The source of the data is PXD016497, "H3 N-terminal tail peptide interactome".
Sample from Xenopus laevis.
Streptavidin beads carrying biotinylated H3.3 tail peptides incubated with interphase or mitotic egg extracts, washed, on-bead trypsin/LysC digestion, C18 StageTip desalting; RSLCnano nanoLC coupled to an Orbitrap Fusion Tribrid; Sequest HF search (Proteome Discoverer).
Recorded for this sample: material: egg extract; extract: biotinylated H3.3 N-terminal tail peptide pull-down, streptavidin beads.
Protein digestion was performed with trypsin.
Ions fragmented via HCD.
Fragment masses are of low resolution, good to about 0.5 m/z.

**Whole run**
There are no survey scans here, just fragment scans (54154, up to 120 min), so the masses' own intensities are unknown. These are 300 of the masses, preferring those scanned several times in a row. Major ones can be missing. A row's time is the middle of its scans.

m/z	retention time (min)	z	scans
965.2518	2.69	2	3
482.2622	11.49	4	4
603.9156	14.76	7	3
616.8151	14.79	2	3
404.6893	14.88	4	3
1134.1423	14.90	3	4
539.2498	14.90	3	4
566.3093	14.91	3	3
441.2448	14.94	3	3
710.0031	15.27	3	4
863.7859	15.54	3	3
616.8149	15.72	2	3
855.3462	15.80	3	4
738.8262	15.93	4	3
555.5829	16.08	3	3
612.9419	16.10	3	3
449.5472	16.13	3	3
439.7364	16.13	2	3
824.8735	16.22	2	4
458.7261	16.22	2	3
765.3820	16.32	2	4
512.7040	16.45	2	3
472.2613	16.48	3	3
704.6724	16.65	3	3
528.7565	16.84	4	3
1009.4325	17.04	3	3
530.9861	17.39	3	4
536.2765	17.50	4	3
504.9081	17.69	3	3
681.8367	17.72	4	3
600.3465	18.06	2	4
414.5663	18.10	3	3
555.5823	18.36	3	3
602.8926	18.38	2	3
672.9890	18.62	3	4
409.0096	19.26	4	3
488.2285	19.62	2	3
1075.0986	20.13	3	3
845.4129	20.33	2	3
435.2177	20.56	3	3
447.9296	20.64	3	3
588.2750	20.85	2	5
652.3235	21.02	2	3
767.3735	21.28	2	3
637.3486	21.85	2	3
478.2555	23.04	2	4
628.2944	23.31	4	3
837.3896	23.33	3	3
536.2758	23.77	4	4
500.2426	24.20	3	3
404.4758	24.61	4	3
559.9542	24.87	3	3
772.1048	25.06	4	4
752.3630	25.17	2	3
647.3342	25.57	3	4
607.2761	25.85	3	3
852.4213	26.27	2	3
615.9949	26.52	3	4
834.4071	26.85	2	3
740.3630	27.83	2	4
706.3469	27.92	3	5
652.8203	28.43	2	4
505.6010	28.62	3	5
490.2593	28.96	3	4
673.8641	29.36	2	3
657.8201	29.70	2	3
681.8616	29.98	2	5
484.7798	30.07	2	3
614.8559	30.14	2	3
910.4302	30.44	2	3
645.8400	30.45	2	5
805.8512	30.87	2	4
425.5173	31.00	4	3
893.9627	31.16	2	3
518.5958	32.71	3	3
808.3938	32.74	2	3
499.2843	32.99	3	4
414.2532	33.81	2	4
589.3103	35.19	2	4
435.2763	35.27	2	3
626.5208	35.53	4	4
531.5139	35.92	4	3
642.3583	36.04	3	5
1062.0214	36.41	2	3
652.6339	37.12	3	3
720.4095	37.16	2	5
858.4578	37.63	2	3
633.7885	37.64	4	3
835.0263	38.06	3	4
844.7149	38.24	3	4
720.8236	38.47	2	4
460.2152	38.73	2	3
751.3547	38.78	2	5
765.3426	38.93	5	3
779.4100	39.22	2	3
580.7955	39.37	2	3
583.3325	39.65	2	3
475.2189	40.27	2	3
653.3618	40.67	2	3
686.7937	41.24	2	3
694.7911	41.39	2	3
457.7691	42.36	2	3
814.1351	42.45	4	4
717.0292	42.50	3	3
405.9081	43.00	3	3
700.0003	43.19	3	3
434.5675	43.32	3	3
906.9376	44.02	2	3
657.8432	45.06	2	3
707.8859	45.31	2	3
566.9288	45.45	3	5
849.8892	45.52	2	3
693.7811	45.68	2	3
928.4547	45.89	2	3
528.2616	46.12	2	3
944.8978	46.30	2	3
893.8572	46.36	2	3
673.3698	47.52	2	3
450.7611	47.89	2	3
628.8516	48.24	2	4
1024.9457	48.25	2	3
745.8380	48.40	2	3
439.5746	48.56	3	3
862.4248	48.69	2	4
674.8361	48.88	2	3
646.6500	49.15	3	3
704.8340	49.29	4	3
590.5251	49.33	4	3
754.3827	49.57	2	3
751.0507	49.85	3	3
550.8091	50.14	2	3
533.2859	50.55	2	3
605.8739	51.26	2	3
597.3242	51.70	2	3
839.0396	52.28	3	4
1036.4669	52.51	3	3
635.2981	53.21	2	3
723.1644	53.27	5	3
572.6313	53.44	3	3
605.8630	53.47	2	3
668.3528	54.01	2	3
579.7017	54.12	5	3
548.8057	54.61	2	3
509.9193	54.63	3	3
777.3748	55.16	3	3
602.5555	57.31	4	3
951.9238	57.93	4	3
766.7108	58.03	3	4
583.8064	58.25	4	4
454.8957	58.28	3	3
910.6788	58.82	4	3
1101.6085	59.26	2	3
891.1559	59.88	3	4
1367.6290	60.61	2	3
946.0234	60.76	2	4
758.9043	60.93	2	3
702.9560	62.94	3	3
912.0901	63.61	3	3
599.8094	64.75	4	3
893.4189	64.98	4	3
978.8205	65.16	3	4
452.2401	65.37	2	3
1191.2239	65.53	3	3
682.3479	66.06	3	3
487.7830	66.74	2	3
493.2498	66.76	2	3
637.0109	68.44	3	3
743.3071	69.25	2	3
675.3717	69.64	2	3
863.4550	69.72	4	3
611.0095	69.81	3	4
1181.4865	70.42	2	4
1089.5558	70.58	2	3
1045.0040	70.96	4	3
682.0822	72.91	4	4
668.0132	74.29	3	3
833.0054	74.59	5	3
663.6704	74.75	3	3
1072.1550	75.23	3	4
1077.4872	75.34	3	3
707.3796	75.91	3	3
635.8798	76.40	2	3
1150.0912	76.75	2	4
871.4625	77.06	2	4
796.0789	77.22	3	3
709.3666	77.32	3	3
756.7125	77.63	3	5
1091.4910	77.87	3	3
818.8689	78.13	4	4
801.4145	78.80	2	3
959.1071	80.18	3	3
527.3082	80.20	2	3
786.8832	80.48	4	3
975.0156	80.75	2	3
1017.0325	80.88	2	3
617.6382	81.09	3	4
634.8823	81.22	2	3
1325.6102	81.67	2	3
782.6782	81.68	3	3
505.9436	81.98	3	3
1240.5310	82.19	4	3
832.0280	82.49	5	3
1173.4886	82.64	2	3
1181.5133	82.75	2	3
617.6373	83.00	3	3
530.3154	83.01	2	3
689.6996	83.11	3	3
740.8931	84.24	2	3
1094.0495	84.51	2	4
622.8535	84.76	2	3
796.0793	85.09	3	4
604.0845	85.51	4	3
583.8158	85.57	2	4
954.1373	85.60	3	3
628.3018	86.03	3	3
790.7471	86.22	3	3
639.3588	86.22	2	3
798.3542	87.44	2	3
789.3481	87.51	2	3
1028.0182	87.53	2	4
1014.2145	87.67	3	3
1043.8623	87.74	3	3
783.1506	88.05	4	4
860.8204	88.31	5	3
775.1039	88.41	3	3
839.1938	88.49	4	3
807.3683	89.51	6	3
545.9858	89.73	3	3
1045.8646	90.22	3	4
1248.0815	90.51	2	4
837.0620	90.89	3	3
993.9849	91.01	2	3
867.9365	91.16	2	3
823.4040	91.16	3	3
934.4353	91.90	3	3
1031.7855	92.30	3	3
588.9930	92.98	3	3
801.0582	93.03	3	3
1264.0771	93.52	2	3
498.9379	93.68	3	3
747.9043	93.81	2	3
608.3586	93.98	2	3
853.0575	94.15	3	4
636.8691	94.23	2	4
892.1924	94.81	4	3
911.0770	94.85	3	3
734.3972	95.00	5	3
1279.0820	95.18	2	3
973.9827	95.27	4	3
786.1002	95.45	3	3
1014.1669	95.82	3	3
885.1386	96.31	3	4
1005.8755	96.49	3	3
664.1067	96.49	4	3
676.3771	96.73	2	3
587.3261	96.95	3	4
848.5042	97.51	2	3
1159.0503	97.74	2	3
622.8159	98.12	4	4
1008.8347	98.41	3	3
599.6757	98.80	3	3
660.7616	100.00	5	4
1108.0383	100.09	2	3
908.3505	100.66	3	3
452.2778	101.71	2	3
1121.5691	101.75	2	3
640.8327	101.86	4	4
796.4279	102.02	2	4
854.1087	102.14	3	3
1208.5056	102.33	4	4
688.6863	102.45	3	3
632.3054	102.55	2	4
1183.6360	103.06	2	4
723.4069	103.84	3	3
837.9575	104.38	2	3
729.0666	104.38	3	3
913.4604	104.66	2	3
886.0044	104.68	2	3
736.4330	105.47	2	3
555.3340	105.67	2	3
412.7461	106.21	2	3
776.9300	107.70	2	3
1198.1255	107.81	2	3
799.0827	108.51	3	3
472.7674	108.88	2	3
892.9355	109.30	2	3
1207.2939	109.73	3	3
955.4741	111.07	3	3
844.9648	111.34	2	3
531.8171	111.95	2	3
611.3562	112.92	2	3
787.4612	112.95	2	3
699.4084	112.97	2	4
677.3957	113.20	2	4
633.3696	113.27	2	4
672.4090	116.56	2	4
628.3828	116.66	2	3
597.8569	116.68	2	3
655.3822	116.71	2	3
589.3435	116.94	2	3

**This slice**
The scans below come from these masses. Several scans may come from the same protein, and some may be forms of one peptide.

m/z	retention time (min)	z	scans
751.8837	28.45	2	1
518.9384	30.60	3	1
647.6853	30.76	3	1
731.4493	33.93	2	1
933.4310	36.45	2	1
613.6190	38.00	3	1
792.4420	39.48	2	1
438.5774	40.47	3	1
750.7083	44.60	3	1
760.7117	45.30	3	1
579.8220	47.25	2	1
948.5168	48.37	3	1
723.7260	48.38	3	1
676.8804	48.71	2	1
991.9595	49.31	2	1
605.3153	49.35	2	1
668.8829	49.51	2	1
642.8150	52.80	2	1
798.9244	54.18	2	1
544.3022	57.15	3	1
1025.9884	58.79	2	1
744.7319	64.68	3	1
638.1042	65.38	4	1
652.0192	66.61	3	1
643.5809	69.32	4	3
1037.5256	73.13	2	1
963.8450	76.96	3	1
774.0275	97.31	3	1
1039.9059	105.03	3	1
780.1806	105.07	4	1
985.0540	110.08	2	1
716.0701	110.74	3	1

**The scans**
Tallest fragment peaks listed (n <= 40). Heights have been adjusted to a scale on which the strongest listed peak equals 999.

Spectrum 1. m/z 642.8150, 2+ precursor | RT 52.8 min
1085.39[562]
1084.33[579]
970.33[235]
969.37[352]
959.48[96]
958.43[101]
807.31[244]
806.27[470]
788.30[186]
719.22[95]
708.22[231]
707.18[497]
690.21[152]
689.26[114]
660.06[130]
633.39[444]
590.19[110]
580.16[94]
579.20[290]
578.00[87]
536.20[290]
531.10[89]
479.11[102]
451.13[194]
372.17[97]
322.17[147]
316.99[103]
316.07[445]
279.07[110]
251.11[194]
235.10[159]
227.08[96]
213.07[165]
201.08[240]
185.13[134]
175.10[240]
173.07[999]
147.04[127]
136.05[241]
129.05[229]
Fragment assignments: {"y1 +R": 175.10, "y2 +F": 322.17, "y3 +E": 451.13, "y4 +Q": 579.20, "y5 +Q": 707.18, "y6 +V": 806.27, "y7 +Y": 969.37, "y8 +D": 1084.33, "b2 +SL": 201.08, "b3 +D": 316.07, "b4 +Y": 479.11, "b5 +V": 578.00, "y5-NH3": 690.21, "y6-H2O": 788.30, "a2": 173.07, "b6-NH3 or y5-H2O": 689.26, "precursor-H2O^2": 633.39, "imm(Y)": 136.05, "y4+i": 580.16, "y5+i": 708.22, "y6+i": 807.31, "y7+i": 970.33}
Best match: SLDYVQQEFR
ID confidence: 99%
Also possible: none
Protein: Tetraspanin (cd63l.L, A0JPH8)

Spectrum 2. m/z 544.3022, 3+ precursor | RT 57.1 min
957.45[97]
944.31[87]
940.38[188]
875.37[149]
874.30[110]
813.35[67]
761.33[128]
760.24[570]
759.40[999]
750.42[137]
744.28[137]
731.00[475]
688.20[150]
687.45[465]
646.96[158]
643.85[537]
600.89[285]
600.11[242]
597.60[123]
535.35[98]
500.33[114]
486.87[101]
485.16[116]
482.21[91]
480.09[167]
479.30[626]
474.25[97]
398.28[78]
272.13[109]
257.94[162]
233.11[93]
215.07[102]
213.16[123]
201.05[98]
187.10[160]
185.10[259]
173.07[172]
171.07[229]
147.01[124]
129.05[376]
Fragment assignments: {"y2 +PR": 272.13, "y10^2": 600.11, "y11^2 +S": 643.85, "y12^2 +S": 687.45, "y13^2 +S": 731.00, "y14^2 +G": 759.40, "b2 +LG": 171.07, "b3 +S": 257.94, "y6-NH3": 744.28, "y14-H2O^2": 750.42, "y8^2 or b10^2": 479.30, "y8 or b10": 957.45}
Best match: LGSSSLEPVSFRVPR
ID confidence: 99%
Also possible: none
Protein: Coronin (LOC108701637, A0A1L8EYB5)

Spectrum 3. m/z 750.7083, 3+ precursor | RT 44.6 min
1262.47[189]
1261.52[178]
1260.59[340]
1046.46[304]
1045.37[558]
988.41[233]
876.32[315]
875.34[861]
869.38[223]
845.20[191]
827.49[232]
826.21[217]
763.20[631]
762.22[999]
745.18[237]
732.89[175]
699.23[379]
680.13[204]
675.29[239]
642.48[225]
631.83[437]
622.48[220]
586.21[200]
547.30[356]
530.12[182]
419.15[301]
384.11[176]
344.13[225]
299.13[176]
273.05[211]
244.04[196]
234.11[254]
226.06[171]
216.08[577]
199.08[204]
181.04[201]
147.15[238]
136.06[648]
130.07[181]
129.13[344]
Fragment assignments: {"y1 +K": 147.15, "y2 +S": 234.11, "y4 +GQ": 419.15, "y5 +Q": 547.30, "y6 +Q": 675.29, "y7 +S": 762.22, "y8 +L": 875.34, "y9 +L": 988.41, "y10 +G": 1045.37, "y12 +SQ": 1260.59, "b2 +SQ": 216.08, "b3 +G": 273.05, "b6 +QGQ": 586.21, "b7 +L": 699.23, "b12": 1262.47, "b12^2": 631.83, "y1-H2O": 129.13, "y3-H2O": 344.13, "b2-NH3": 199.08, "b4-NH3": 384.11, "b8-NH3": 845.20, "y5-NH3 or b10-H2O^2": 530.12, "imm(Y)": 136.06, "y7+i": 763.20, "y8+i": 876.32, "y10+i": 1046.46, "y12+i": 1261.52}
Best match: SQGQGQLYQSQGLLSQQGQSK
ID confidence: 99%
Also possible: none
Protein: a variant or close relative of Eukaryotic translation initiation factor 4 gamma 2 (XELAEV_18021771mg, A0A974HML4)

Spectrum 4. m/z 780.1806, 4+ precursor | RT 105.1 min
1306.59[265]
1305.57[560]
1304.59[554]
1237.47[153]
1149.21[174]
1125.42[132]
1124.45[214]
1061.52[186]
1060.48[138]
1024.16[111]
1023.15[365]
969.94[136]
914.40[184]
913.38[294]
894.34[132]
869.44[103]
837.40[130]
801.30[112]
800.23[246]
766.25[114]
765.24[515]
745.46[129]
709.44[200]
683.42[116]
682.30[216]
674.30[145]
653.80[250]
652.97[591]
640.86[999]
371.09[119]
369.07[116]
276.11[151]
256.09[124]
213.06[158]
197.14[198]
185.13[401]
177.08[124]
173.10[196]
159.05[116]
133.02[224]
Fragment assignments: {"y6": 674.30, "y11": 1304.59, "y11^2": 652.97, "y12^2 +I": 709.44, "y15^2 +LAA": 837.40, "b2 +VI": 213.06, "b7": 800.23, "b8 +I": 913.38, "b9 +F": 1060.48, "y2-H2O": 276.11, "y9-NH3": 1061.52, "b4-H2O": 369.07, "b20-H2O^2": 1149.21, "a2": 185.13, "b7+i": 801.30, "y11+i": 1305.57}
Best match: VISSRQEIFQEQLAAIPEFKELGPLFK
ID confidence: 90%
Also possible: none
Protein: Coatomer subunit gamma (XELAEV_18024004mg, A0A974HPU5)

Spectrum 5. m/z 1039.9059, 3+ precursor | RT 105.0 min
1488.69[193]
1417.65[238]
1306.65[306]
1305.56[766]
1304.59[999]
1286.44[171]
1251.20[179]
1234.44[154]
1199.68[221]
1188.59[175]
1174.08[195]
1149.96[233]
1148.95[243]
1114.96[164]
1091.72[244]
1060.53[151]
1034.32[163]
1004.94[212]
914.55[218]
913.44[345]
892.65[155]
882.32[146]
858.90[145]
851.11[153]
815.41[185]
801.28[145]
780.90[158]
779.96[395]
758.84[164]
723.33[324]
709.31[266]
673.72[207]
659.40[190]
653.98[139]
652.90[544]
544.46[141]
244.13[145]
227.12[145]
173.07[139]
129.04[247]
Same neutral mass as scan 4, in a different charge state and at about the same time. Recurring here: scan 4's b8, y11, y11^2 and y12^2.
Fragment assignments: {"y11": 1304.59, "y11^2": 652.90, "y12^2 +I": 709.31, "y13 +A": 1488.69, "b8": 913.44, "b10 +FQ": 1188.59, "b11^2 +E": 659.40, "b12^2 +Q": 723.33, "b13^2 +L": 779.96, "b15^2 +AA": 851.11, "y1-H2O": 129.04, "b20-H2O^2": 1148.95, "b14^2 or b21^3": 815.41, "b9 or y9-H2O": 1060.53, "y12 or a12": 1417.65, "b8+i": 914.55, "y11+i": 1305.56}
Best match: VISSRQEIFQEQLAAIPEFKELGPLFK
ID confidence: 90%
Also possible: none
Protein: Coatomer subunit gamma (XELAEV_18024004mg, A0A974HPU5)

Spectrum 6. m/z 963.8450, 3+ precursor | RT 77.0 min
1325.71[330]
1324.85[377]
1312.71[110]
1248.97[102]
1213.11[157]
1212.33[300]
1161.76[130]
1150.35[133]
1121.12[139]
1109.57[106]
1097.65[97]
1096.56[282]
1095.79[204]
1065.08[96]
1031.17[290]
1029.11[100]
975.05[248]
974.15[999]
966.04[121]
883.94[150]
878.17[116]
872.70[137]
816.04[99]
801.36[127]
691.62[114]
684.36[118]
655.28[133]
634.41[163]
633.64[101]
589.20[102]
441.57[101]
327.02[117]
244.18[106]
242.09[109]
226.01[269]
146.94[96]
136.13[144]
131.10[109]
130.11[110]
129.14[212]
Fragment assignments: {"y1 +K": 146.94, "y6": 655.28, "y13^2": 684.36, "y18^2": 974.15, "y20^2 +MI": 1096.56, "y21^2 +M": 1161.76, "y22^2 +T": 1212.33, "y24^2 +PQ": 1324.85, "b2 +LQ": 242.09, "y1-H2O": 129.14}
Best match: LQPQTMMIPPRTQTPPMGQTPQLGLK
ID confidence: 90%
Also possible: none
Protein: Eukaryotic translation initiation factor 4 gamma 2 (XELAEV_18021771mg, A0A974HML4)

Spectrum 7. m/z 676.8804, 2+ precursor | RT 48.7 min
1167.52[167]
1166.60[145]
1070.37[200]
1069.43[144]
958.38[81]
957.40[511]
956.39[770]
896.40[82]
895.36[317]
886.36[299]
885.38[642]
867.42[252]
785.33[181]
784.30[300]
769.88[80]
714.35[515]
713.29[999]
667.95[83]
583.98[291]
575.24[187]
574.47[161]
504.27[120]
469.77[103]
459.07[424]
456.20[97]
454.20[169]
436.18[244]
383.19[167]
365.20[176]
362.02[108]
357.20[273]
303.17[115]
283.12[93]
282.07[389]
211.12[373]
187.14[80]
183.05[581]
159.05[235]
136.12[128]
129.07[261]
Fragment assignments: {"y2 +QR": 303.17, "y6": 713.29, "y6^2": 357.20, "y7 +A": 784.30, "y8 +T": 885.38, "y9 +A": 956.39, "y10 +L": 1069.43, "y11 +P": 1166.60, "y11^2": 583.98, "b2 +SV": 187.14, "y8-H2O": 867.42, "y9-H2O^2": 469.77, "a2": 159.05, "precursor-H2O^2": 667.95, "y6+i": 714.35, "y7+i": 785.33, "y8+i": 886.36, "y9+i": 957.40}
Best match: SVPLATAPIAEQR
ID confidence: 99%
Also possible: none
Protein: Coatomer subunit gamma (XELAEV_18024004mg, A0A974HPU5)

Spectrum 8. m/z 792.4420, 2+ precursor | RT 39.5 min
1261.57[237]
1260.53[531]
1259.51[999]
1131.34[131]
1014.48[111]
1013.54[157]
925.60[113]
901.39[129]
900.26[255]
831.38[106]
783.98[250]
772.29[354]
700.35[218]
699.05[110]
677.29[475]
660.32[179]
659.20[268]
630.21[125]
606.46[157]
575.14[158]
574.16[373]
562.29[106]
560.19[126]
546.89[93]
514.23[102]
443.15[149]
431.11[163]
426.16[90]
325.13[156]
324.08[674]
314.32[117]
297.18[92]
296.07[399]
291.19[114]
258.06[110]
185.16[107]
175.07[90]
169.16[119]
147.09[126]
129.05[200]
Fragment assignments: {"y1 +R": 175.07, "y3 +QQ": 431.11, "y4 +E": 560.19, "y5 +V": 659.20, "y6 +I": 772.29, "y8 +LK": 1013.54, "y11^2 +EEQ": 700.35, "b2 +LA": 185.16, "b4 +EE": 443.15, "y9-H2O^2": 562.29, "b3-H2O": 296.07, "y8+i": 1014.48}
Best match: LAEEQLKIVEQQR
ID confidence: 99%
Also possible: none
Protein: a variant or close relative of Arginine and glutamate-rich protein 1 (arglu1, Q4KLS8)

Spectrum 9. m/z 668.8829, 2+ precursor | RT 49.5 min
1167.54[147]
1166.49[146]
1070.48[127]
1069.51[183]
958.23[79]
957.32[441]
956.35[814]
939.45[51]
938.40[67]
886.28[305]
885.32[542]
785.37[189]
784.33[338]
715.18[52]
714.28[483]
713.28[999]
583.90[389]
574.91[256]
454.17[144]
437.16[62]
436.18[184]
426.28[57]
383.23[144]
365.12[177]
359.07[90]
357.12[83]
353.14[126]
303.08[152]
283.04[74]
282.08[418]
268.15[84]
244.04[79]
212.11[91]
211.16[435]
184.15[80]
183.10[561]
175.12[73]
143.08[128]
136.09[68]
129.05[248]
Fragment assignments: {"y1 +R": 175.12, "y2 +Q": 303.08, "y6": 713.28, "y6^2": 357.12, "y7 +A": 784.33, "y8 +T": 885.32, "y9 +A": 956.35, "y10 +L": 1069.51, "y11 +P": 1166.49, "y11^2": 583.90, "b3 +AVP": 268.15, "y9-H2O": 938.40, "y11-H2O^2": 574.91, "a2": 143.08, "a4": 353.14, "y6+i": 714.28, "y7+i": 785.37, "y8+i": 886.28, "y9+i": 957.32, "y10+i": 1070.48}
Best match: AVPLATAPIAEQR
ID confidence: 99%
Also possible: none
Protein: a variant or close relative of Coatomer subunit gamma (XELAEV_18024004mg, A0A974HPU5)

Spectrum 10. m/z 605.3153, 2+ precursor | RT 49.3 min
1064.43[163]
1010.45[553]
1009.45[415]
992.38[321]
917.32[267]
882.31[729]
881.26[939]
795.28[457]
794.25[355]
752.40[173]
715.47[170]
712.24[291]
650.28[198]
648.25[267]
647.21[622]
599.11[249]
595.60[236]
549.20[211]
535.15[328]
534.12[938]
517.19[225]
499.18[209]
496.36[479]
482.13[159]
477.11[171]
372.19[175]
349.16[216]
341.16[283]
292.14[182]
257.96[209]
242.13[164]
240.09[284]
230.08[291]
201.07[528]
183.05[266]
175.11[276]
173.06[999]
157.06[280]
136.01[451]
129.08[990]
Fragment assignments: {"y1 +R": 175.11, "y3 +SS": 349.16, "y4 +Q": 477.11, "y5 +G": 534.12, "y6 +L": 647.21, "y7 +F": 794.25, "y8 +S": 881.26, "y9 +Q": 1009.45, "b2 +SL": 201.07, "y1-H2O": 157.06, "y5-NH3": 517.19, "b2-H2O": 183.05, "a2": 173.06, "y5+i": 535.15, "y6+i": 648.25}
Best match: SLQSFLGQSSR
ID confidence: 99%
Also possible: none
Protein: Coronin (LOC108701637, A0A1L8EYB5)

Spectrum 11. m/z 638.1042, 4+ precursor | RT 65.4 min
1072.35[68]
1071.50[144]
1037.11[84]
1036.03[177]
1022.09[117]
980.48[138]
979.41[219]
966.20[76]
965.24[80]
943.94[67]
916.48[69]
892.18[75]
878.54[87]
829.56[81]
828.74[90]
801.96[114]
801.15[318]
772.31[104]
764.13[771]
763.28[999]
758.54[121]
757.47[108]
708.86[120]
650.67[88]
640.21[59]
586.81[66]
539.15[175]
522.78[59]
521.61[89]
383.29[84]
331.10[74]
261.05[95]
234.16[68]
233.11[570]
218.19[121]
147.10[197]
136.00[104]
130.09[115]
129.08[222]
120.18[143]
Fragment assignments: {"y1 +K": 147.10, "y2 +A": 218.19, "y3 +L": 331.10, "y11^2": 521.61, "y12^2 +E": 586.81, "y13^2 +E": 650.67, "y15^2 +EN": 772.31, "y16^2 +L": 828.74, "y17^2 +V": 878.54, "y22^3": 801.15, "b2 +FI": 261.05, "y1-H2O": 129.08, "a2": 233.11, "y21^3 or y15-H2O^2": 763.28, "imm(F)": 120.18, "imm(Y)": 136.00}
Best match: FIYNRVVLENEEVRAGAVSALAK via the M+1 peak
ID confidence: 99%
Also possible: none
Protein: Coatomer subunit gamma (XELAEV_18024004mg, A0A974HPU5)

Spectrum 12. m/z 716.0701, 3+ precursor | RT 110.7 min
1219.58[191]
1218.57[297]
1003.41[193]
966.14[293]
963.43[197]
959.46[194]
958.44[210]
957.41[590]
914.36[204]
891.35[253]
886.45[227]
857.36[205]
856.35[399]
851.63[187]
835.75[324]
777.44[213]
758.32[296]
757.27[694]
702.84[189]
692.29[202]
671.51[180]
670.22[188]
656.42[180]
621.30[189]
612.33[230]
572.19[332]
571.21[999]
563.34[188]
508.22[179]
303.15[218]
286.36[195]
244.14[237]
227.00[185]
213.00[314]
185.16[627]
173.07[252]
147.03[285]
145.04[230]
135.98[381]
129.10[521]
Fragment assignments: {"y5": 571.21, "y6 +V": 670.22, "y7 +S": 757.27, "y8 +V": 856.35, "y9 +T": 957.41, "y12^2 +NGL": 621.30, "b2 +VL": 213.00, "y12-H2O^2": 612.33, "b8-H2O": 886.45, "a2": 185.16, "imm(Y)": 135.98, "y5+i": 572.19, "y7+i": 758.32, "y8+i": 857.36, "y9+i": 958.44}
Best match: VLNSTYILNGLTVSVPGLER via the M+1 peak
ID confidence: 45%
Also possible: VLNSTYIINGLTVSVPGLER via the M+1 peak (confidence 45%)
Protein: Coatomer subunit gamma (XELAEV_18024004mg, A0A974HPU5)

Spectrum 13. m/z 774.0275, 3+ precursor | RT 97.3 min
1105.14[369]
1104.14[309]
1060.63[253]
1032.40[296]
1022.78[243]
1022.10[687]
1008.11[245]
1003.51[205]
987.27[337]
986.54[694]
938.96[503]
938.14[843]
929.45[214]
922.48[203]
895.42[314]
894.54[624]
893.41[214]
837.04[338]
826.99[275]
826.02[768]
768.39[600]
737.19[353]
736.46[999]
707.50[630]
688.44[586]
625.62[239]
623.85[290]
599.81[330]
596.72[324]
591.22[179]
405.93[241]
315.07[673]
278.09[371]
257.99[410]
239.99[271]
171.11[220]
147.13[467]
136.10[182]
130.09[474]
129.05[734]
Fragment assignments: {"y1 +K": 147.13, "y2 +M": 278.09, "y4 +GA": 405.93, "y11^2": 623.85, "y14^2 +FQE": 826.02, "y15^2 +H": 894.54, "y15^3": 596.72, "y16^2 +S": 938.14, "y16^3": 625.62, "y17^2 +M": 1003.51, "y18^2 +G": 1032.40, "y19^2 +G": 1060.63, "y20^2 +S": 1104.14, "y20^3": 736.46, "b3 +[Acetyl]-ASG": 257.99, "b4 +G": 315.07, "b15^2": 837.04, "b16^2 +L": 893.41, "b18^2 +EG": 986.54, "b19^2 +A": 1022.10, "y1-H2O": 129.05, "b3-H2O": 239.99, "y12^2 or y18^3": 688.44, "y19^3 or b13^2": 707.50, "precursor-H2O^3": 768.39}
Best match: [Acetyl]-ASGGMSHFQEAIREELEGAMK
ID confidence: 99%
Also possible: none
Protein: UTP--glucose-1-phosphate uridylyltransferase (XELAEV_18026509mg, A0A974CVQ8)

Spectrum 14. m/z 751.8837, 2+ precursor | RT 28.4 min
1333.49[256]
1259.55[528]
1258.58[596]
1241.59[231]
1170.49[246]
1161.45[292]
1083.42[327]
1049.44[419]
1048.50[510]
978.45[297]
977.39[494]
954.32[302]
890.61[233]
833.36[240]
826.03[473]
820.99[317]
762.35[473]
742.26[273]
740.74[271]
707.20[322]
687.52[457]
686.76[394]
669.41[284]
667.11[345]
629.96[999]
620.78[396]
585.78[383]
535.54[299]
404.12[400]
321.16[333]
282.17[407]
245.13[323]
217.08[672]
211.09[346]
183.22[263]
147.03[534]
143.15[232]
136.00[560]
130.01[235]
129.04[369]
Fragment assignments: {"y1 +K": 147.03, "y7": 762.35, "y9 +SQ": 977.39, "y10 +A": 1048.50, "y11 +L": 1161.45, "y12 +P": 1258.58, "y12^2": 629.96, "b2 +PF": 245.13, "y1-H2O": 129.04, "y12-NH3": 1241.59, "a2": 217.08, "y9+i": 978.45, "y10+i": 1049.44, "y12+i": 1259.55}
Best match: PFPLASQGSQQSQK
ID confidence: 99%
Also possible: none
Protein: Poly(A) polymerase type 3 (P51006)

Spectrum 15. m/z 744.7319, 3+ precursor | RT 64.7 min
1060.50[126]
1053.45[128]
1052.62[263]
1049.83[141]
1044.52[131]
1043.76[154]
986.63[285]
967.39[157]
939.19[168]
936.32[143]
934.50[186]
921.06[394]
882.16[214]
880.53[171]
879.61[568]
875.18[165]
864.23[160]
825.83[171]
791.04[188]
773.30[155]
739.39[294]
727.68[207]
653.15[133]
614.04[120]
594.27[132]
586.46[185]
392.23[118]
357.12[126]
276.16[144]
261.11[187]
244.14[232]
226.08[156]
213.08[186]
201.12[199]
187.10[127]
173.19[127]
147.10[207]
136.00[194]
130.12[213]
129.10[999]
Fragment assignments: {"y1 +K": 147.10, "y2 +N": 261.11, "y3 +M": 392.23, "y6 +SFL": 739.39, "y11^2": 653.15, "y15^2": 875.18, "y17^2 +NA": 967.39, "y19^2 +GL": 1052.62, "b15^2": 791.04, "b17^2 +FL": 921.06, "b18^2 +M": 986.63, "y1-H2O": 129.10, "y2-NH3": 244.14, "b19^2 or y19-H2O^2": 1043.76}
Best match: KGLNADEISLRPAQSFLMNK
ID confidence: 99%
Also possible: none
Protein: a variant or close relative of Eukaryotic translation initiation factor 4 gamma 2 (XELAEV_18021771mg, A0A974HML4)

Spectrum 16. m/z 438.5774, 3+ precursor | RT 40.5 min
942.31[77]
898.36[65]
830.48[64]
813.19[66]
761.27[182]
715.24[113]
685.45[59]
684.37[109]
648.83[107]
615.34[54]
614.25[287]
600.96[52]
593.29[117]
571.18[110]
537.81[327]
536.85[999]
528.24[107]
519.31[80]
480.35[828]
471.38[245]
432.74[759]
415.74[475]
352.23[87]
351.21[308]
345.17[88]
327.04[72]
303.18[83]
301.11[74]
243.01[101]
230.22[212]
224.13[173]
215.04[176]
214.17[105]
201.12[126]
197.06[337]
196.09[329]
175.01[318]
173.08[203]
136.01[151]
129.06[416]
Fragment assignments: {"y1 +R": 175.01, "y2 +Q": 303.18, "y3^2 +R": 230.22, "y5^2 +LE": 351.21, "y6 +E": 830.48, "y6^2": 415.74, "y7^2 +E": 480.35, "y8^2 +L": 536.85, "y9^2 +L": 593.29, "y4-NH3": 571.18, "y5-NH3": 684.37, "y7-H2O^2": 471.38, "b2-H2O": 224.13, "a2": 214.17, "y8-NH3^2 or y8-H2O^2": 528.24, "precursor-H2O^3": 432.74, "y5-NH3+i": 685.45}
Best match: QLLEELERQR
ID confidence: 99%
Also possible: none
Protein: Arginine and glutamate-rich protein 1 (arglu1, Q4KLS8)

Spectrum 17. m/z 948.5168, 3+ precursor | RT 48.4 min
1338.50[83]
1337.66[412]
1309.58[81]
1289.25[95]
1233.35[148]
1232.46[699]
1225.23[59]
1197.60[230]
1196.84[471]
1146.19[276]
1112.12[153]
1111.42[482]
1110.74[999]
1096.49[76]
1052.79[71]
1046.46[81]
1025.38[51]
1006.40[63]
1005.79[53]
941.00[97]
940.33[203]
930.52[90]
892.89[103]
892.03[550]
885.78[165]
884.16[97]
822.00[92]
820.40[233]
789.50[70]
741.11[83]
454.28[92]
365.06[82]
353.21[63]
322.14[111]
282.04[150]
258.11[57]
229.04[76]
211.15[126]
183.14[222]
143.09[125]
Fragment assignments: {"y10": 1096.49, "y12 +NV": 1309.58, "y18^2": 1005.79, "y20^2 +PI": 1110.74, "y20^3": 741.11, "y21^2 +A": 1146.19, "y22^2 +T": 1196.84, "y23^2 +A": 1232.46, "y23^3": 822.00, "y25^2 +PL": 1337.66, "y25^3": 892.03, "y2-H2O": 258.11, "a2": 143.09, "a4": 353.21}
Best match: AVPLATAPIAEQRTDNVPAATVRQPEK
ID confidence: 90%
Also possible: none
Protein: a variant or close relative of Coatomer subunit gamma (XELAEV_18024004mg, A0A974HPU5)

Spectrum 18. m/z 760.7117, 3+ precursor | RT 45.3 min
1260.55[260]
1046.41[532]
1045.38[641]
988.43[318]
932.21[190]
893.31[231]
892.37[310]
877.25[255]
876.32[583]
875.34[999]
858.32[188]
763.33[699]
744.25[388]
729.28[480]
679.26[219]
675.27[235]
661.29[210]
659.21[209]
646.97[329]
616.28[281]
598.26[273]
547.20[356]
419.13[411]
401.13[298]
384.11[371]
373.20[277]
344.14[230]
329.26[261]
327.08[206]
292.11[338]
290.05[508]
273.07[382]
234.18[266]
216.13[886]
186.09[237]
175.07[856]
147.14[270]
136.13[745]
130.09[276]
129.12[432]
Fragment assignments: {"y1 +K": 147.14, "y2 +S": 234.18, "y4 +GQ": 419.13, "y5 +Q": 547.20, "y6 +Q": 675.27, "y8 +LS": 875.34, "y9 +L": 988.43, "y10 +G": 1045.38, "y12 +SQ": 1260.55, "b2 +SQ": 216.13, "b3 +G": 273.07, "b4 +Q": 401.13, "b6 +SQ": 616.28, "b7 +L": 729.28, "b8 +Y": 892.37, "b12^2": 646.97, "y1-H2O": 129.12, "y3-H2O": 344.14, "y7-H2O": 744.25, "b4-NH3": 384.11, "b6-H2O": 598.26, "y8-NH3 or b16-H2O^2": 858.32, "imm(Y)": 136.13, "y8+i": 876.32, "y10+i": 1046.41}
Best match: SQGQSQLYQSQGLLSQQGQSK
ID confidence: 99%
Also possible: none
Protein: Eukaryotic translation initiation factor 4 gamma 2 (XELAEV_18021771mg, A0A974HML4)

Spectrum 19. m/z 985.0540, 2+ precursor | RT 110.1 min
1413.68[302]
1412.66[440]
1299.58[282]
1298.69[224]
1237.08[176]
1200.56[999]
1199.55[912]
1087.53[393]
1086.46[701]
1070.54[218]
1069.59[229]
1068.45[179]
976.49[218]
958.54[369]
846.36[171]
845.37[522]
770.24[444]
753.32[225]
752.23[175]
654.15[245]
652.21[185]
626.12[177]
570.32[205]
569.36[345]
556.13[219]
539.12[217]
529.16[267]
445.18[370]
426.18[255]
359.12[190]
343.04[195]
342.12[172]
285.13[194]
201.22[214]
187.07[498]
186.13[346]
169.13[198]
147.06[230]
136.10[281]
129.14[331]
Fragment assignments: {"y1 +K": 147.06, "y5": 445.18, "y9": 845.37, "y10 +L": 958.54, "y11 +Q": 1086.46, "y12 +I": 1199.55, "y13 +V": 1298.69, "y14 +N": 1412.66, "b8": 770.24, "y1-H2O": 129.14, "y11-H2O": 1068.45, "y11-NH3": 1069.59, "b5-H2O": 426.18, "b6-H2O": 539.12, "b7-NH3": 654.15, "b8-H2O": 752.23, "b8-NH3": 753.32, "a2": 187.07, "a4": 359.12, "a6": 529.16, "y9+i": 846.36, "y11+i": 1087.53, "y14+i": 1413.68}
Best match: TLDGGLNVIQLETAVGAAVK
ID confidence: 90%
Also possible: none
Protein: UTP--glucose-1-phosphate uridylyltransferase (XELAEV_18026509mg, A0A974CVQ8)

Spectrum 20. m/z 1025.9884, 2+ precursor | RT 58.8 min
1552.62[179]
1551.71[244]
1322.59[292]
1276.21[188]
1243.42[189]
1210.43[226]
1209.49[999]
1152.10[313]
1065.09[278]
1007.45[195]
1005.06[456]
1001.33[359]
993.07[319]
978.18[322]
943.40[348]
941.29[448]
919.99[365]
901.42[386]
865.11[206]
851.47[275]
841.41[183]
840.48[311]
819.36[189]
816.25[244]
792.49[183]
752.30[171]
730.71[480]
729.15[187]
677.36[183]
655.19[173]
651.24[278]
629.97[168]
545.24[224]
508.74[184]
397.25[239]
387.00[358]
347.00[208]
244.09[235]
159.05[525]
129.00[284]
Fragment assignments: {"y5": 545.24, "y13": 1209.49, "y14 +I": 1322.59, "y16 +ND": 1551.71, "b3 +AEW": 387.00, "b6 +IND": 729.15, "y1-H2O": 129.00, "imm(W)": 159.05, "y13+i": 1210.43, "y16+i": 1552.62}
Best match: AEWINDIGSASSSSTGNNIK
ID confidence: 90%
Also possible: none
Protein: Coronin (LOC108701637, A0A1L8EYB5)

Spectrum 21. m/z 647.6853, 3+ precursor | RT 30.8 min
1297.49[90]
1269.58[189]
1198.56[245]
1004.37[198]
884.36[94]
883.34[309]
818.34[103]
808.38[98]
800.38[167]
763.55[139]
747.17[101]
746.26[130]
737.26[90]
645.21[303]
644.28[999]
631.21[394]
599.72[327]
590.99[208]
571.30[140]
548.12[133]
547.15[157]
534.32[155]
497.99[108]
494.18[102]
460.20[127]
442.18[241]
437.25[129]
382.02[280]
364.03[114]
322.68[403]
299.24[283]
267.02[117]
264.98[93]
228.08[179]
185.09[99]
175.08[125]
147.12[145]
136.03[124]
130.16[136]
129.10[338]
Fragment assignments: {"y1 +R": 175.08, "y4 +TAI": 460.20, "y5 +S": 547.15, "y6 +P": 644.28, "y6^2": 322.68, "y8 +GV": 800.38, "b7": 883.34, "b9^2 +EE": 571.30, "b10 +G": 1198.56, "b10^2": 599.72, "b11 +V": 1297.49, "y14-H2O^2": 763.55, "b6-NH3": 737.26, "b15-H2O^2": 818.34, "y4-H2O or b7^2": 442.18, "y6+i": 645.21, "b7+i": 884.36}
Best match: KIRLENEEEGVPSTAIR
ID confidence: 90%
Also possible: none
Protein: Cyclin-dependent kinase 1-A (cdk1-a, P35567) (or a close relative)

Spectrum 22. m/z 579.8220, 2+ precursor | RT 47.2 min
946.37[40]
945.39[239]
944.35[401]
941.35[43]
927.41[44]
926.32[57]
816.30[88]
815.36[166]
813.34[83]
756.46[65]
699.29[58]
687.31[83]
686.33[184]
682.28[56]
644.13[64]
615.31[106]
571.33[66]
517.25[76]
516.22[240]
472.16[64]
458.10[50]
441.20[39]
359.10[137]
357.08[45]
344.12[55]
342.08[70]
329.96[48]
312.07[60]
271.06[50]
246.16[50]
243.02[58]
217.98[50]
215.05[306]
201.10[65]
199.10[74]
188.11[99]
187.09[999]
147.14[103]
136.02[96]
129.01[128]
Fragment assignments: {"y1 +K": 147.14, "y2 +V": 246.16, "y5 +GNV": 516.22, "y6 +V": 615.31, "y7 +A": 686.33, "y8 +E": 815.36, "y9 +E": 944.35, "b2 +TL": 215.05, "b3 +E": 344.12, "y1-H2O": 129.01, "y4-H2O": 441.20, "y9-H2O": 926.32, "b7-H2O": 682.28, "a2": 187.09, "y5+i": 517.25, "y7+i": 687.31, "y8+i": 816.30, "y9+i": 945.39}
Best match: TLEEAVGNVVK
ID confidence: 99%
Also possible: none
Protein: Coatomer subunit gamma (XELAEV_18024004mg, A0A974HPU5)

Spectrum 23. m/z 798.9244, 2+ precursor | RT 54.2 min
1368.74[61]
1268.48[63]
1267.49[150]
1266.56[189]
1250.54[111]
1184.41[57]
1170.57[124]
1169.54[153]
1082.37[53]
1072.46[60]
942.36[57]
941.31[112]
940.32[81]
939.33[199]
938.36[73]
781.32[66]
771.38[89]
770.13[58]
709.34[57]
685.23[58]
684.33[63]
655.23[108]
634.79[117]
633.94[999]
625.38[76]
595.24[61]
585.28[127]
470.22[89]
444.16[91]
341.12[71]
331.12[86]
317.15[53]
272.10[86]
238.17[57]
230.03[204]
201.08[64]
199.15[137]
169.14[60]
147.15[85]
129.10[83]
Relative to scan 6, the neutral mass is about 1292.68 Da lighter. Shared peaks include scan 6's y1, y6 and y13^2.
Fragment assignments: {"y1 +K": 147.15, "y3 +GL": 317.15, "y6 +PQL": 655.23, "y9 +GQT": 941.31, "y10 +M": 1072.46, "y11 +P": 1169.54, "y11^2": 585.28, "y12 +P": 1266.56, "y12^2": 633.94, "y13^2 +T": 684.33, "b2 +TQ": 230.03, "b3 +T": 331.12, "b9": 942.36, "y1-H2O": 129.10, "y11+i": 1170.57, "y12+i": 1267.49}
Best match: TQTPPMGQTPQLGLK
ID confidence: 99%
Also possible: none
Protein: Eukaryotic translation initiation factor 4 gamma 2 (XELAEV_18021771mg, A0A974HML4)

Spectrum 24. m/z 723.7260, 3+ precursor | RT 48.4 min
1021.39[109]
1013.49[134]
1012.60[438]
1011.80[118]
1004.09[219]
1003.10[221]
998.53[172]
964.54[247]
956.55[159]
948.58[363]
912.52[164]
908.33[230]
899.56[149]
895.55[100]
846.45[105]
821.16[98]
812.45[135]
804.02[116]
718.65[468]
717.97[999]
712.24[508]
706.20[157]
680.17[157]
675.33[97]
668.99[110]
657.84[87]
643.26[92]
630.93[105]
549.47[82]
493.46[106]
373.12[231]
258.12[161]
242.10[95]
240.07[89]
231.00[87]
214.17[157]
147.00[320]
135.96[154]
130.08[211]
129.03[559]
Compared with scan 16, this peptide measures about 855.45 Da heavier. Shifted by that mass, divided by the ion's charge: scan 16's y3^2 to 657.84 (y11^2 here), y7^2 to 908.33 (y15^2 here), y8^2 to 964.54 (y16^2 here), y9^2 to 1021.39 (y17^2 here).
Fragment assignments: {"y1 +K": 147.00, "y6": 675.33, "y11^2": 657.84, "y15^2": 908.33, "y16^2 +L": 964.54, "y17^2 +L": 1021.39, "b2 +QL": 242.10, "b11^2": 712.24, "b13^2 +AE": 812.45, "b15^2 +LS": 912.52, "y1-H2O": 129.03, "y2-NH3": 258.12, "b17-H2O^2": 1003.10, "a2": 214.17, "precursor-H2O^3": 717.97}
Best match: QLLEELERQRQAELSAQK
ID confidence: 99%
Also possible: none
Protein: Arginine and glutamate-rich protein 1 (arglu1, Q4KLS8)

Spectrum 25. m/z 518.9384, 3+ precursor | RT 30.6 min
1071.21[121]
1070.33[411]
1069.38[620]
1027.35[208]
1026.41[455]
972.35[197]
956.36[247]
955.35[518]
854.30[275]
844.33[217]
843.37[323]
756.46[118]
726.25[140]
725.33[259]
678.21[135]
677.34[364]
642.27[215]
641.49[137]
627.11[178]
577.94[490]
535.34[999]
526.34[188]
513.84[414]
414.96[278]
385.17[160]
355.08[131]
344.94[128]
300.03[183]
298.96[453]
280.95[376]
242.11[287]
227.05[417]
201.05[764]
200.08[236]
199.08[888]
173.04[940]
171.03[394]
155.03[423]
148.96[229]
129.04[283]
Fragment assignments: {"y3 +HTK": 385.17, "y5 +LE": 627.11, "y6 +E": 756.46, "y7 +S": 843.37, "y8 +E": 972.35, "y9 +P": 1069.38, "y9^2": 535.34, "b2 +IL": 227.05, "b4 +ST": 414.96, "y1-H2O": 129.04, "y9-H2O^2": 526.34, "a2": 199.08, "y7+i": 844.33, "y9+i": 1070.33}
Best match: ILSTAPESELEHTK
ID confidence: 65%
Also possible: ILSTAPESEIEHTK (confidence 30%)
Protein: UTP--glucose-1-phosphate uridylyltransferase (XELAEV_18026509mg, A0A974CVQ8)

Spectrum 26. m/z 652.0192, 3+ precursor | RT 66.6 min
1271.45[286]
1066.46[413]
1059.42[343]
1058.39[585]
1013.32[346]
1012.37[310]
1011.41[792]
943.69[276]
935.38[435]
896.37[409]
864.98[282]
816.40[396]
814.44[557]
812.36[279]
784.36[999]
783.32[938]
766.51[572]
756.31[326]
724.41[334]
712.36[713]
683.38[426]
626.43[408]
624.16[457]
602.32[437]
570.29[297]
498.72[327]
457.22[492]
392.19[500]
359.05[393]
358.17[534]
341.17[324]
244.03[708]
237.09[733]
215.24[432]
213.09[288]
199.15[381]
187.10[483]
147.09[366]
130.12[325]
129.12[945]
Fragment assignments: {"y1 +K": 147.09, "y2 +P": 244.03, "y3 +N": 358.17, "y4 +V": 457.22, "y5 +I": 570.29, "y6 +I": 683.38, "y7 +E": 812.36, "y9 +DM": 1058.39, "b6": 712.36, "b7 +A": 783.32, "b7^2": 392.19, "b8 +I": 896.37, "b9 +D": 1011.41, "b11 +ME": 1271.45, "a1": 129.12, "b9+i": 1012.37, "y9+i": 1059.42}
Best match: RLQEANAIDMEIIVNPK
ID confidence: 99%
Also possible: none
Protein: UTP--glucose-1-phosphate uridylyltransferase (XELAEV_18026509mg, A0A974CVQ8)

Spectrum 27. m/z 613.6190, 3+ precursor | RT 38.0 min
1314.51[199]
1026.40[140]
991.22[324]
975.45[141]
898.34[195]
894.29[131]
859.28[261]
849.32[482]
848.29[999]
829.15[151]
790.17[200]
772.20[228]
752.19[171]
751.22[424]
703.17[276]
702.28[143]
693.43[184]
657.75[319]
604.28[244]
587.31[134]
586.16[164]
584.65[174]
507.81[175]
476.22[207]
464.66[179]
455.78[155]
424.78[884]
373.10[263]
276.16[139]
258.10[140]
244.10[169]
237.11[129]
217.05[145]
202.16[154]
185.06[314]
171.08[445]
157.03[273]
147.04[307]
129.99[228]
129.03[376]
Fragment assignments: {"y1 +K": 147.04, "y2 +E": 276.16, "y4 +SL": 476.22, "y5 +Q": 604.28, "y6 +F": 751.22, "y7 +P": 848.29, "y7^2": 424.78, "b2 +KD": 244.10, "b3 +E": 373.10, "b7": 703.17, "b8 +S": 790.17, "b10 +SN": 991.22, "y1-H2O": 129.03, "y2-H2O": 258.10, "y5-H2O": 586.16, "b8-H2O": 772.20, "b9-H2O": 859.28, "y6+i": 752.19, "y7+i": 849.32}
Best match: KDEESGGSSNPFQSLEK
ID confidence: 99%
Also possible: none
Protein: Coatomer subunit gamma (XELAEV_18024004mg, A0A974HPU5)

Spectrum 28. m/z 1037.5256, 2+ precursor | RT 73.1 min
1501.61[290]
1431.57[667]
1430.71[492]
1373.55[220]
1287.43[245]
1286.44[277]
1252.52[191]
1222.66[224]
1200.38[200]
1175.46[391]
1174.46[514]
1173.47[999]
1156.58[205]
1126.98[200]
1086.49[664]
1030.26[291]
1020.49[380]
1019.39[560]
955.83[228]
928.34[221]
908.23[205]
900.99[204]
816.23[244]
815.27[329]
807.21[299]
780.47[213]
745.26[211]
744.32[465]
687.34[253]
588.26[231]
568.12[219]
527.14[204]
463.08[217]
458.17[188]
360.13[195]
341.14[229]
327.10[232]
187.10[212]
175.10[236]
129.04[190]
Fragment assignments: {"y1 +R": 175.10, "y5": 588.26, "y6 +V": 687.34, "y7 +G": 744.32, "y8 +A": 815.27, "y9 +L": 928.34, "y11 +GT": 1086.49, "y12 +S": 1173.47, "y13 +L": 1286.44, "y14 +S": 1373.55, "y15 +G": 1430.71, "y16 +A": 1501.61, "b2 +VS": 187.10, "b5 +EAA": 458.17, "y12-NH3": 1156.58, "y7+i": 745.26, "y12+i": 1174.46, "y13+i": 1287.43}
Best match: VSEAADAGSLSGTLAGVEGQVR
ID confidence: 99%
Also possible: none
Protein: Coronin (LOC108701637, A0A1L8EYB5)

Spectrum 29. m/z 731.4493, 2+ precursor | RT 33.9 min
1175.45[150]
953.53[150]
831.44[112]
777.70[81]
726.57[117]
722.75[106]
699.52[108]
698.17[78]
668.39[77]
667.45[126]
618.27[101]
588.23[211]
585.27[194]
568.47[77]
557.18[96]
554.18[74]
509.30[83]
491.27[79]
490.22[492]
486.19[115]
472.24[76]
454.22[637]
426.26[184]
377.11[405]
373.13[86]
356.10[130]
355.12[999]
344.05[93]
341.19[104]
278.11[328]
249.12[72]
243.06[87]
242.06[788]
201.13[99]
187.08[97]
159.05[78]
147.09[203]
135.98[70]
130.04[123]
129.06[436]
Fragment assignments: no ion series assigned
Best match: unknown

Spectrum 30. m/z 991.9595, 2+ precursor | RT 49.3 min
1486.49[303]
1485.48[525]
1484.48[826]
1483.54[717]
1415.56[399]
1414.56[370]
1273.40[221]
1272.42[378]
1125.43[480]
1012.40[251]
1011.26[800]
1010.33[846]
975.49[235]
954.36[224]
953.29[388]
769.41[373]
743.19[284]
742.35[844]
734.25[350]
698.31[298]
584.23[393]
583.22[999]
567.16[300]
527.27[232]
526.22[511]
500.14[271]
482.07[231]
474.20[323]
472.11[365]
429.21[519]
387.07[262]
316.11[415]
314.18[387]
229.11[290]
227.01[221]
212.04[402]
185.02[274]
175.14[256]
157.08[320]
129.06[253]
Fragment assignments: {"y5": 526.22, "y6 +G": 583.22, "y7 +D": 698.31, "y8 +A": 769.41, "y10 +PS": 953.29, "y11 +G": 1010.33, "y12 +D": 1125.43, "y13 +F": 1272.42, "y15 +PN": 1483.54, "y15^2": 742.35, "b2 +LA": 185.02, "b3 +E": 314.18, "b5 +DA": 500.14, "y1-H2O": 129.06, "b5-H2O": 482.07, "a2": 157.08, "y4 or b4": 429.21, "y5+i": 527.27, "y6+i": 584.23, "y10+i": 954.36, "y13+i": 1273.40, "y15+i": 1484.48}
Best match: LAEDAPNFDGPSADGPPGQK
ID confidence: 99%
Also possible: none
Protein: Eukaryotic translation initiation factor 4 gamma 2 (XELAEV_18021771mg, A0A974HML4)

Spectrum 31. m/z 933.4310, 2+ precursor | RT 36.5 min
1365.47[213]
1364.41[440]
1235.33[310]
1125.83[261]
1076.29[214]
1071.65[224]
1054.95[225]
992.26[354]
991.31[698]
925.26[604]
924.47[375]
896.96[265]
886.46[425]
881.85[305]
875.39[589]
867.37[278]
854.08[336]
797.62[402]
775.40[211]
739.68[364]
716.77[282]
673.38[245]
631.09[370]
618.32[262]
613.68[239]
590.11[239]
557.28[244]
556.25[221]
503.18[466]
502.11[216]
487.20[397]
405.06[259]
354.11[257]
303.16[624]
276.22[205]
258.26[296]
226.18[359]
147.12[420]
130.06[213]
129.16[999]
Fragment assignments: {"y1 +K": 147.12, "y2 +E": 276.22, "y4 +NL": 503.18, "y5 +Q": 631.09, "y7 +PF": 875.39, "y9 +SN": 1076.29, "y13": 1364.41, "b4": 502.11, "b10": 991.31, "b12 +PF": 1235.33, "y1-H2O": 129.16, "b2-H2O": 226.18, "a6 or b12^2": 618.32, "precursor-H2O^2": 924.47, "precursor-NH3^2": 925.26, "b10+i": 992.26, "y13+i": 1365.47}
Best match: KDEESGGSSNPFQNLEK
ID confidence: 99%
Also possible: none
Protein: a variant or close relative of Coatomer subunit gamma (XELAEV_18024004mg, A0A974HPU5)

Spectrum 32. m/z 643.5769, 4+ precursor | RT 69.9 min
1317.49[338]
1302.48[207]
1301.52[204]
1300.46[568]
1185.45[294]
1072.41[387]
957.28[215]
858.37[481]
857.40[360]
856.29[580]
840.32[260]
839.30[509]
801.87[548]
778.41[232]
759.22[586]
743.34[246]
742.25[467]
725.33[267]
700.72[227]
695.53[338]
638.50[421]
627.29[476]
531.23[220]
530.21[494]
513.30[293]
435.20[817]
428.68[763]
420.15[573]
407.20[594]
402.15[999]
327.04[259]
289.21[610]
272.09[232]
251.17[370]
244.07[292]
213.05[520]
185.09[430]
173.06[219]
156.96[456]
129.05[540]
Fragment assignments: {"y2 +RN": 289.21, "y3 +I": 402.15, "y4 +Q": 530.21, "y6 +DN": 759.22, "y7 +P": 856.29, "y7^2": 428.68, "b2 +AL": 185.09, "b4 +LH": 435.20, "b8": 957.28, "b9 +D": 1072.41, "b10 +L": 1185.45, "b11 +D": 1300.46, "b14^2 +KSS": 801.87, "b15^2 +L": 858.37, "y2-NH3": 272.09, "y7-NH3": 839.30, "a2": 156.96, "y4+i": 531.23, "y7-NH3+i": 840.32, "y7+i": 857.40, "b11+i": 1301.52}
Best match: ALLHPYFDDLDKSSLPDNQIRN
ID confidence: 99%
Also possible: none
Protein: Cyclin-dependent kinase 1-A (cdk1-a, P35567)

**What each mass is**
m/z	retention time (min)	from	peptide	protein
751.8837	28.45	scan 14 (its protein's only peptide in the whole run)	PFPLASQGSQQSQK	Poly(A) polymerase type 3 (P51006) (rests on one peptide)
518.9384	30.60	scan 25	ILSTAPESELEHTK (I or L uncertain)	UTP--glucose-1-phosphate uridylyltransferase (A0A974CVQ8)
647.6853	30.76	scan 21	KIRLENEEEGVPSTAIR	cdk1-a (or a close relative)
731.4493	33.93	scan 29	unlabelled	-
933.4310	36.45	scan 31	KDEESGGSSNPFQNLEK	a variant or close relative of Coatomer subunit gamma (A0A974HPU5)
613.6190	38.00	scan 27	KDEESGGSSNPFQSLEK	Coatomer subunit gamma (A0A974HPU5)
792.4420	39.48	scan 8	LAEEQLKIVEQQR	a variant or close relative of arglu1
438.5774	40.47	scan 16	QLLEELERQR	arglu1
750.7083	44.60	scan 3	SQGQGQLYQSQGLLSQQGQSK	a variant or close relative of Eukaryotic translation initiation factor 4 gamma 2 (A0A974HML4)
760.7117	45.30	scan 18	SQGQSQLYQSQGLLSQQGQSK	Eukaryotic translation initiation factor 4 gamma 2 (A0A974HML4)
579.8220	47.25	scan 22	TLEEAVGNVVK	Coatomer subunit gamma (A0A974HPU5)
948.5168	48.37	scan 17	AVPLATAPIAEQRTDNVPAATVRQPEK	a variant or close relative of Coatomer subunit gamma (A0A974HPU5)
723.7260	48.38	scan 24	QLLEELERQRQAELSAQK	arglu1
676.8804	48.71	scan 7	SVPLATAPIAEQR	Coatomer subunit gamma (A0A974HPU5)
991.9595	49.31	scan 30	LAEDAPNFDGPSADGPPGQK	Eukaryotic translation initiation factor 4 gamma 2 (A0A974HML4)
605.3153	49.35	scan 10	SLQSFLGQSSR	Coronin (A0A1L8EYB5)
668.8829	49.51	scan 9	AVPLATAPIAEQR	a variant or close relative of Coatomer subunit gamma (A0A974HPU5)
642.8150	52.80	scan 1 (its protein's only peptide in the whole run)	SLDYVQQEFR	cd63l.L (rests on one peptide)
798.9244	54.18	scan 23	TQTPPMGQTPQLGLK	Eukaryotic translation initiation factor 4 gamma 2 (A0A974HML4)
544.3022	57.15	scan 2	LGSSSLEPVSFRVPR	Coronin (A0A1L8EYB5)
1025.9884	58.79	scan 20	AEWINDIGSASSSSTGNNIK	Coronin (A0A1L8EYB5)
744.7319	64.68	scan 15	KGLNADEISLRPAQSFLMNK	a variant or close relative of Eukaryotic translation initiation factor 4 gamma 2 (A0A974HML4)
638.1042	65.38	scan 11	FIYNRVVLENEEVRAGAVSALAK via the M+1 peak	Coatomer subunit gamma (A0A974HPU5)
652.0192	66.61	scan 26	RLQEANAIDMEIIVNPK	UTP--glucose-1-phosphate uridylyltransferase (A0A974CVQ8)
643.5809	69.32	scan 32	ALLHPYFDDLDKSSLPDNQIRN	cdk1-a
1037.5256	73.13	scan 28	VSEAADAGSLSGTLAGVEGQVR	Coronin (A0A1L8EYB5)
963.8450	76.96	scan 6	LQPQTMMIPPRTQTPPMGQTPQLGLK	Eukaryotic translation initiation factor 4 gamma 2 (A0A974HML4)
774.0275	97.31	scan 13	[Acetyl]-ASGGMSHFQEAIREELEGAMK	UTP--glucose-1-phosphate uridylyltransferase (A0A974CVQ8)
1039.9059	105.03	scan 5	VISSRQEIFQEQLAAIPEFKELGPLFK	Coatomer subunit gamma (A0A974HPU5)
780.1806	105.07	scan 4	VISSRQEIFQEQLAAIPEFKELGPLFK	Coatomer subunit gamma (A0A974HPU5)
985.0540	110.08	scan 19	TLDGGLNVIQLETAVGAAVK	UTP--glucose-1-phosphate uridylyltransferase (A0A974CVQ8)
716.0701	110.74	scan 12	VLNSTYILNGLTVSVPGLER via the M+1 peak (I or L uncertain)	Coatomer subunit gamma (A0A974HPU5)

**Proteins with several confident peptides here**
- Scans 2, 10, 20 and 28: 4 peptides of Coronin (LOC108701637, A0A1L8EYB5). These scans cover residues 20-39, 107-128, 445-455 and 785-799 of its 907 residues.
- Scans 3, 6, 15, 18, 23 and 30: 6 peptides of Eukaryotic translation initiation factor 4 gamma 2 (XELAEV_18021771mg, A0A974HML4) or of its close relatives.
- Scans 4, 5, 7, 9, 11, 12, 17, 22, 27 and 31: 9 peptides of Coatomer subunit gamma (XELAEV_18024004mg, A0A974HPU5) or of its close relatives.
- Scans 8, 16 and 24: 3 peptides of Arginine and glutamate-rich protein 1 (arglu1, Q4KLS8) or of its close relatives.
- Scans 13, 19, 25 and 26: 4 peptides of UTP--glucose-1-phosphate uridylyltransferase (XELAEV_18026509mg, A0A974CVQ8). These scans cover residues 13-33, 39-52 and 341-377 of its 508 residues.
- Scans 21 and 32: 2 peptides of Cyclin-dependent kinase 1-A (cdk1-a, P35567). These scans cover residues 34-50 and 281-302 of its 302 residues. 1 of the peptides could also come from a close relative.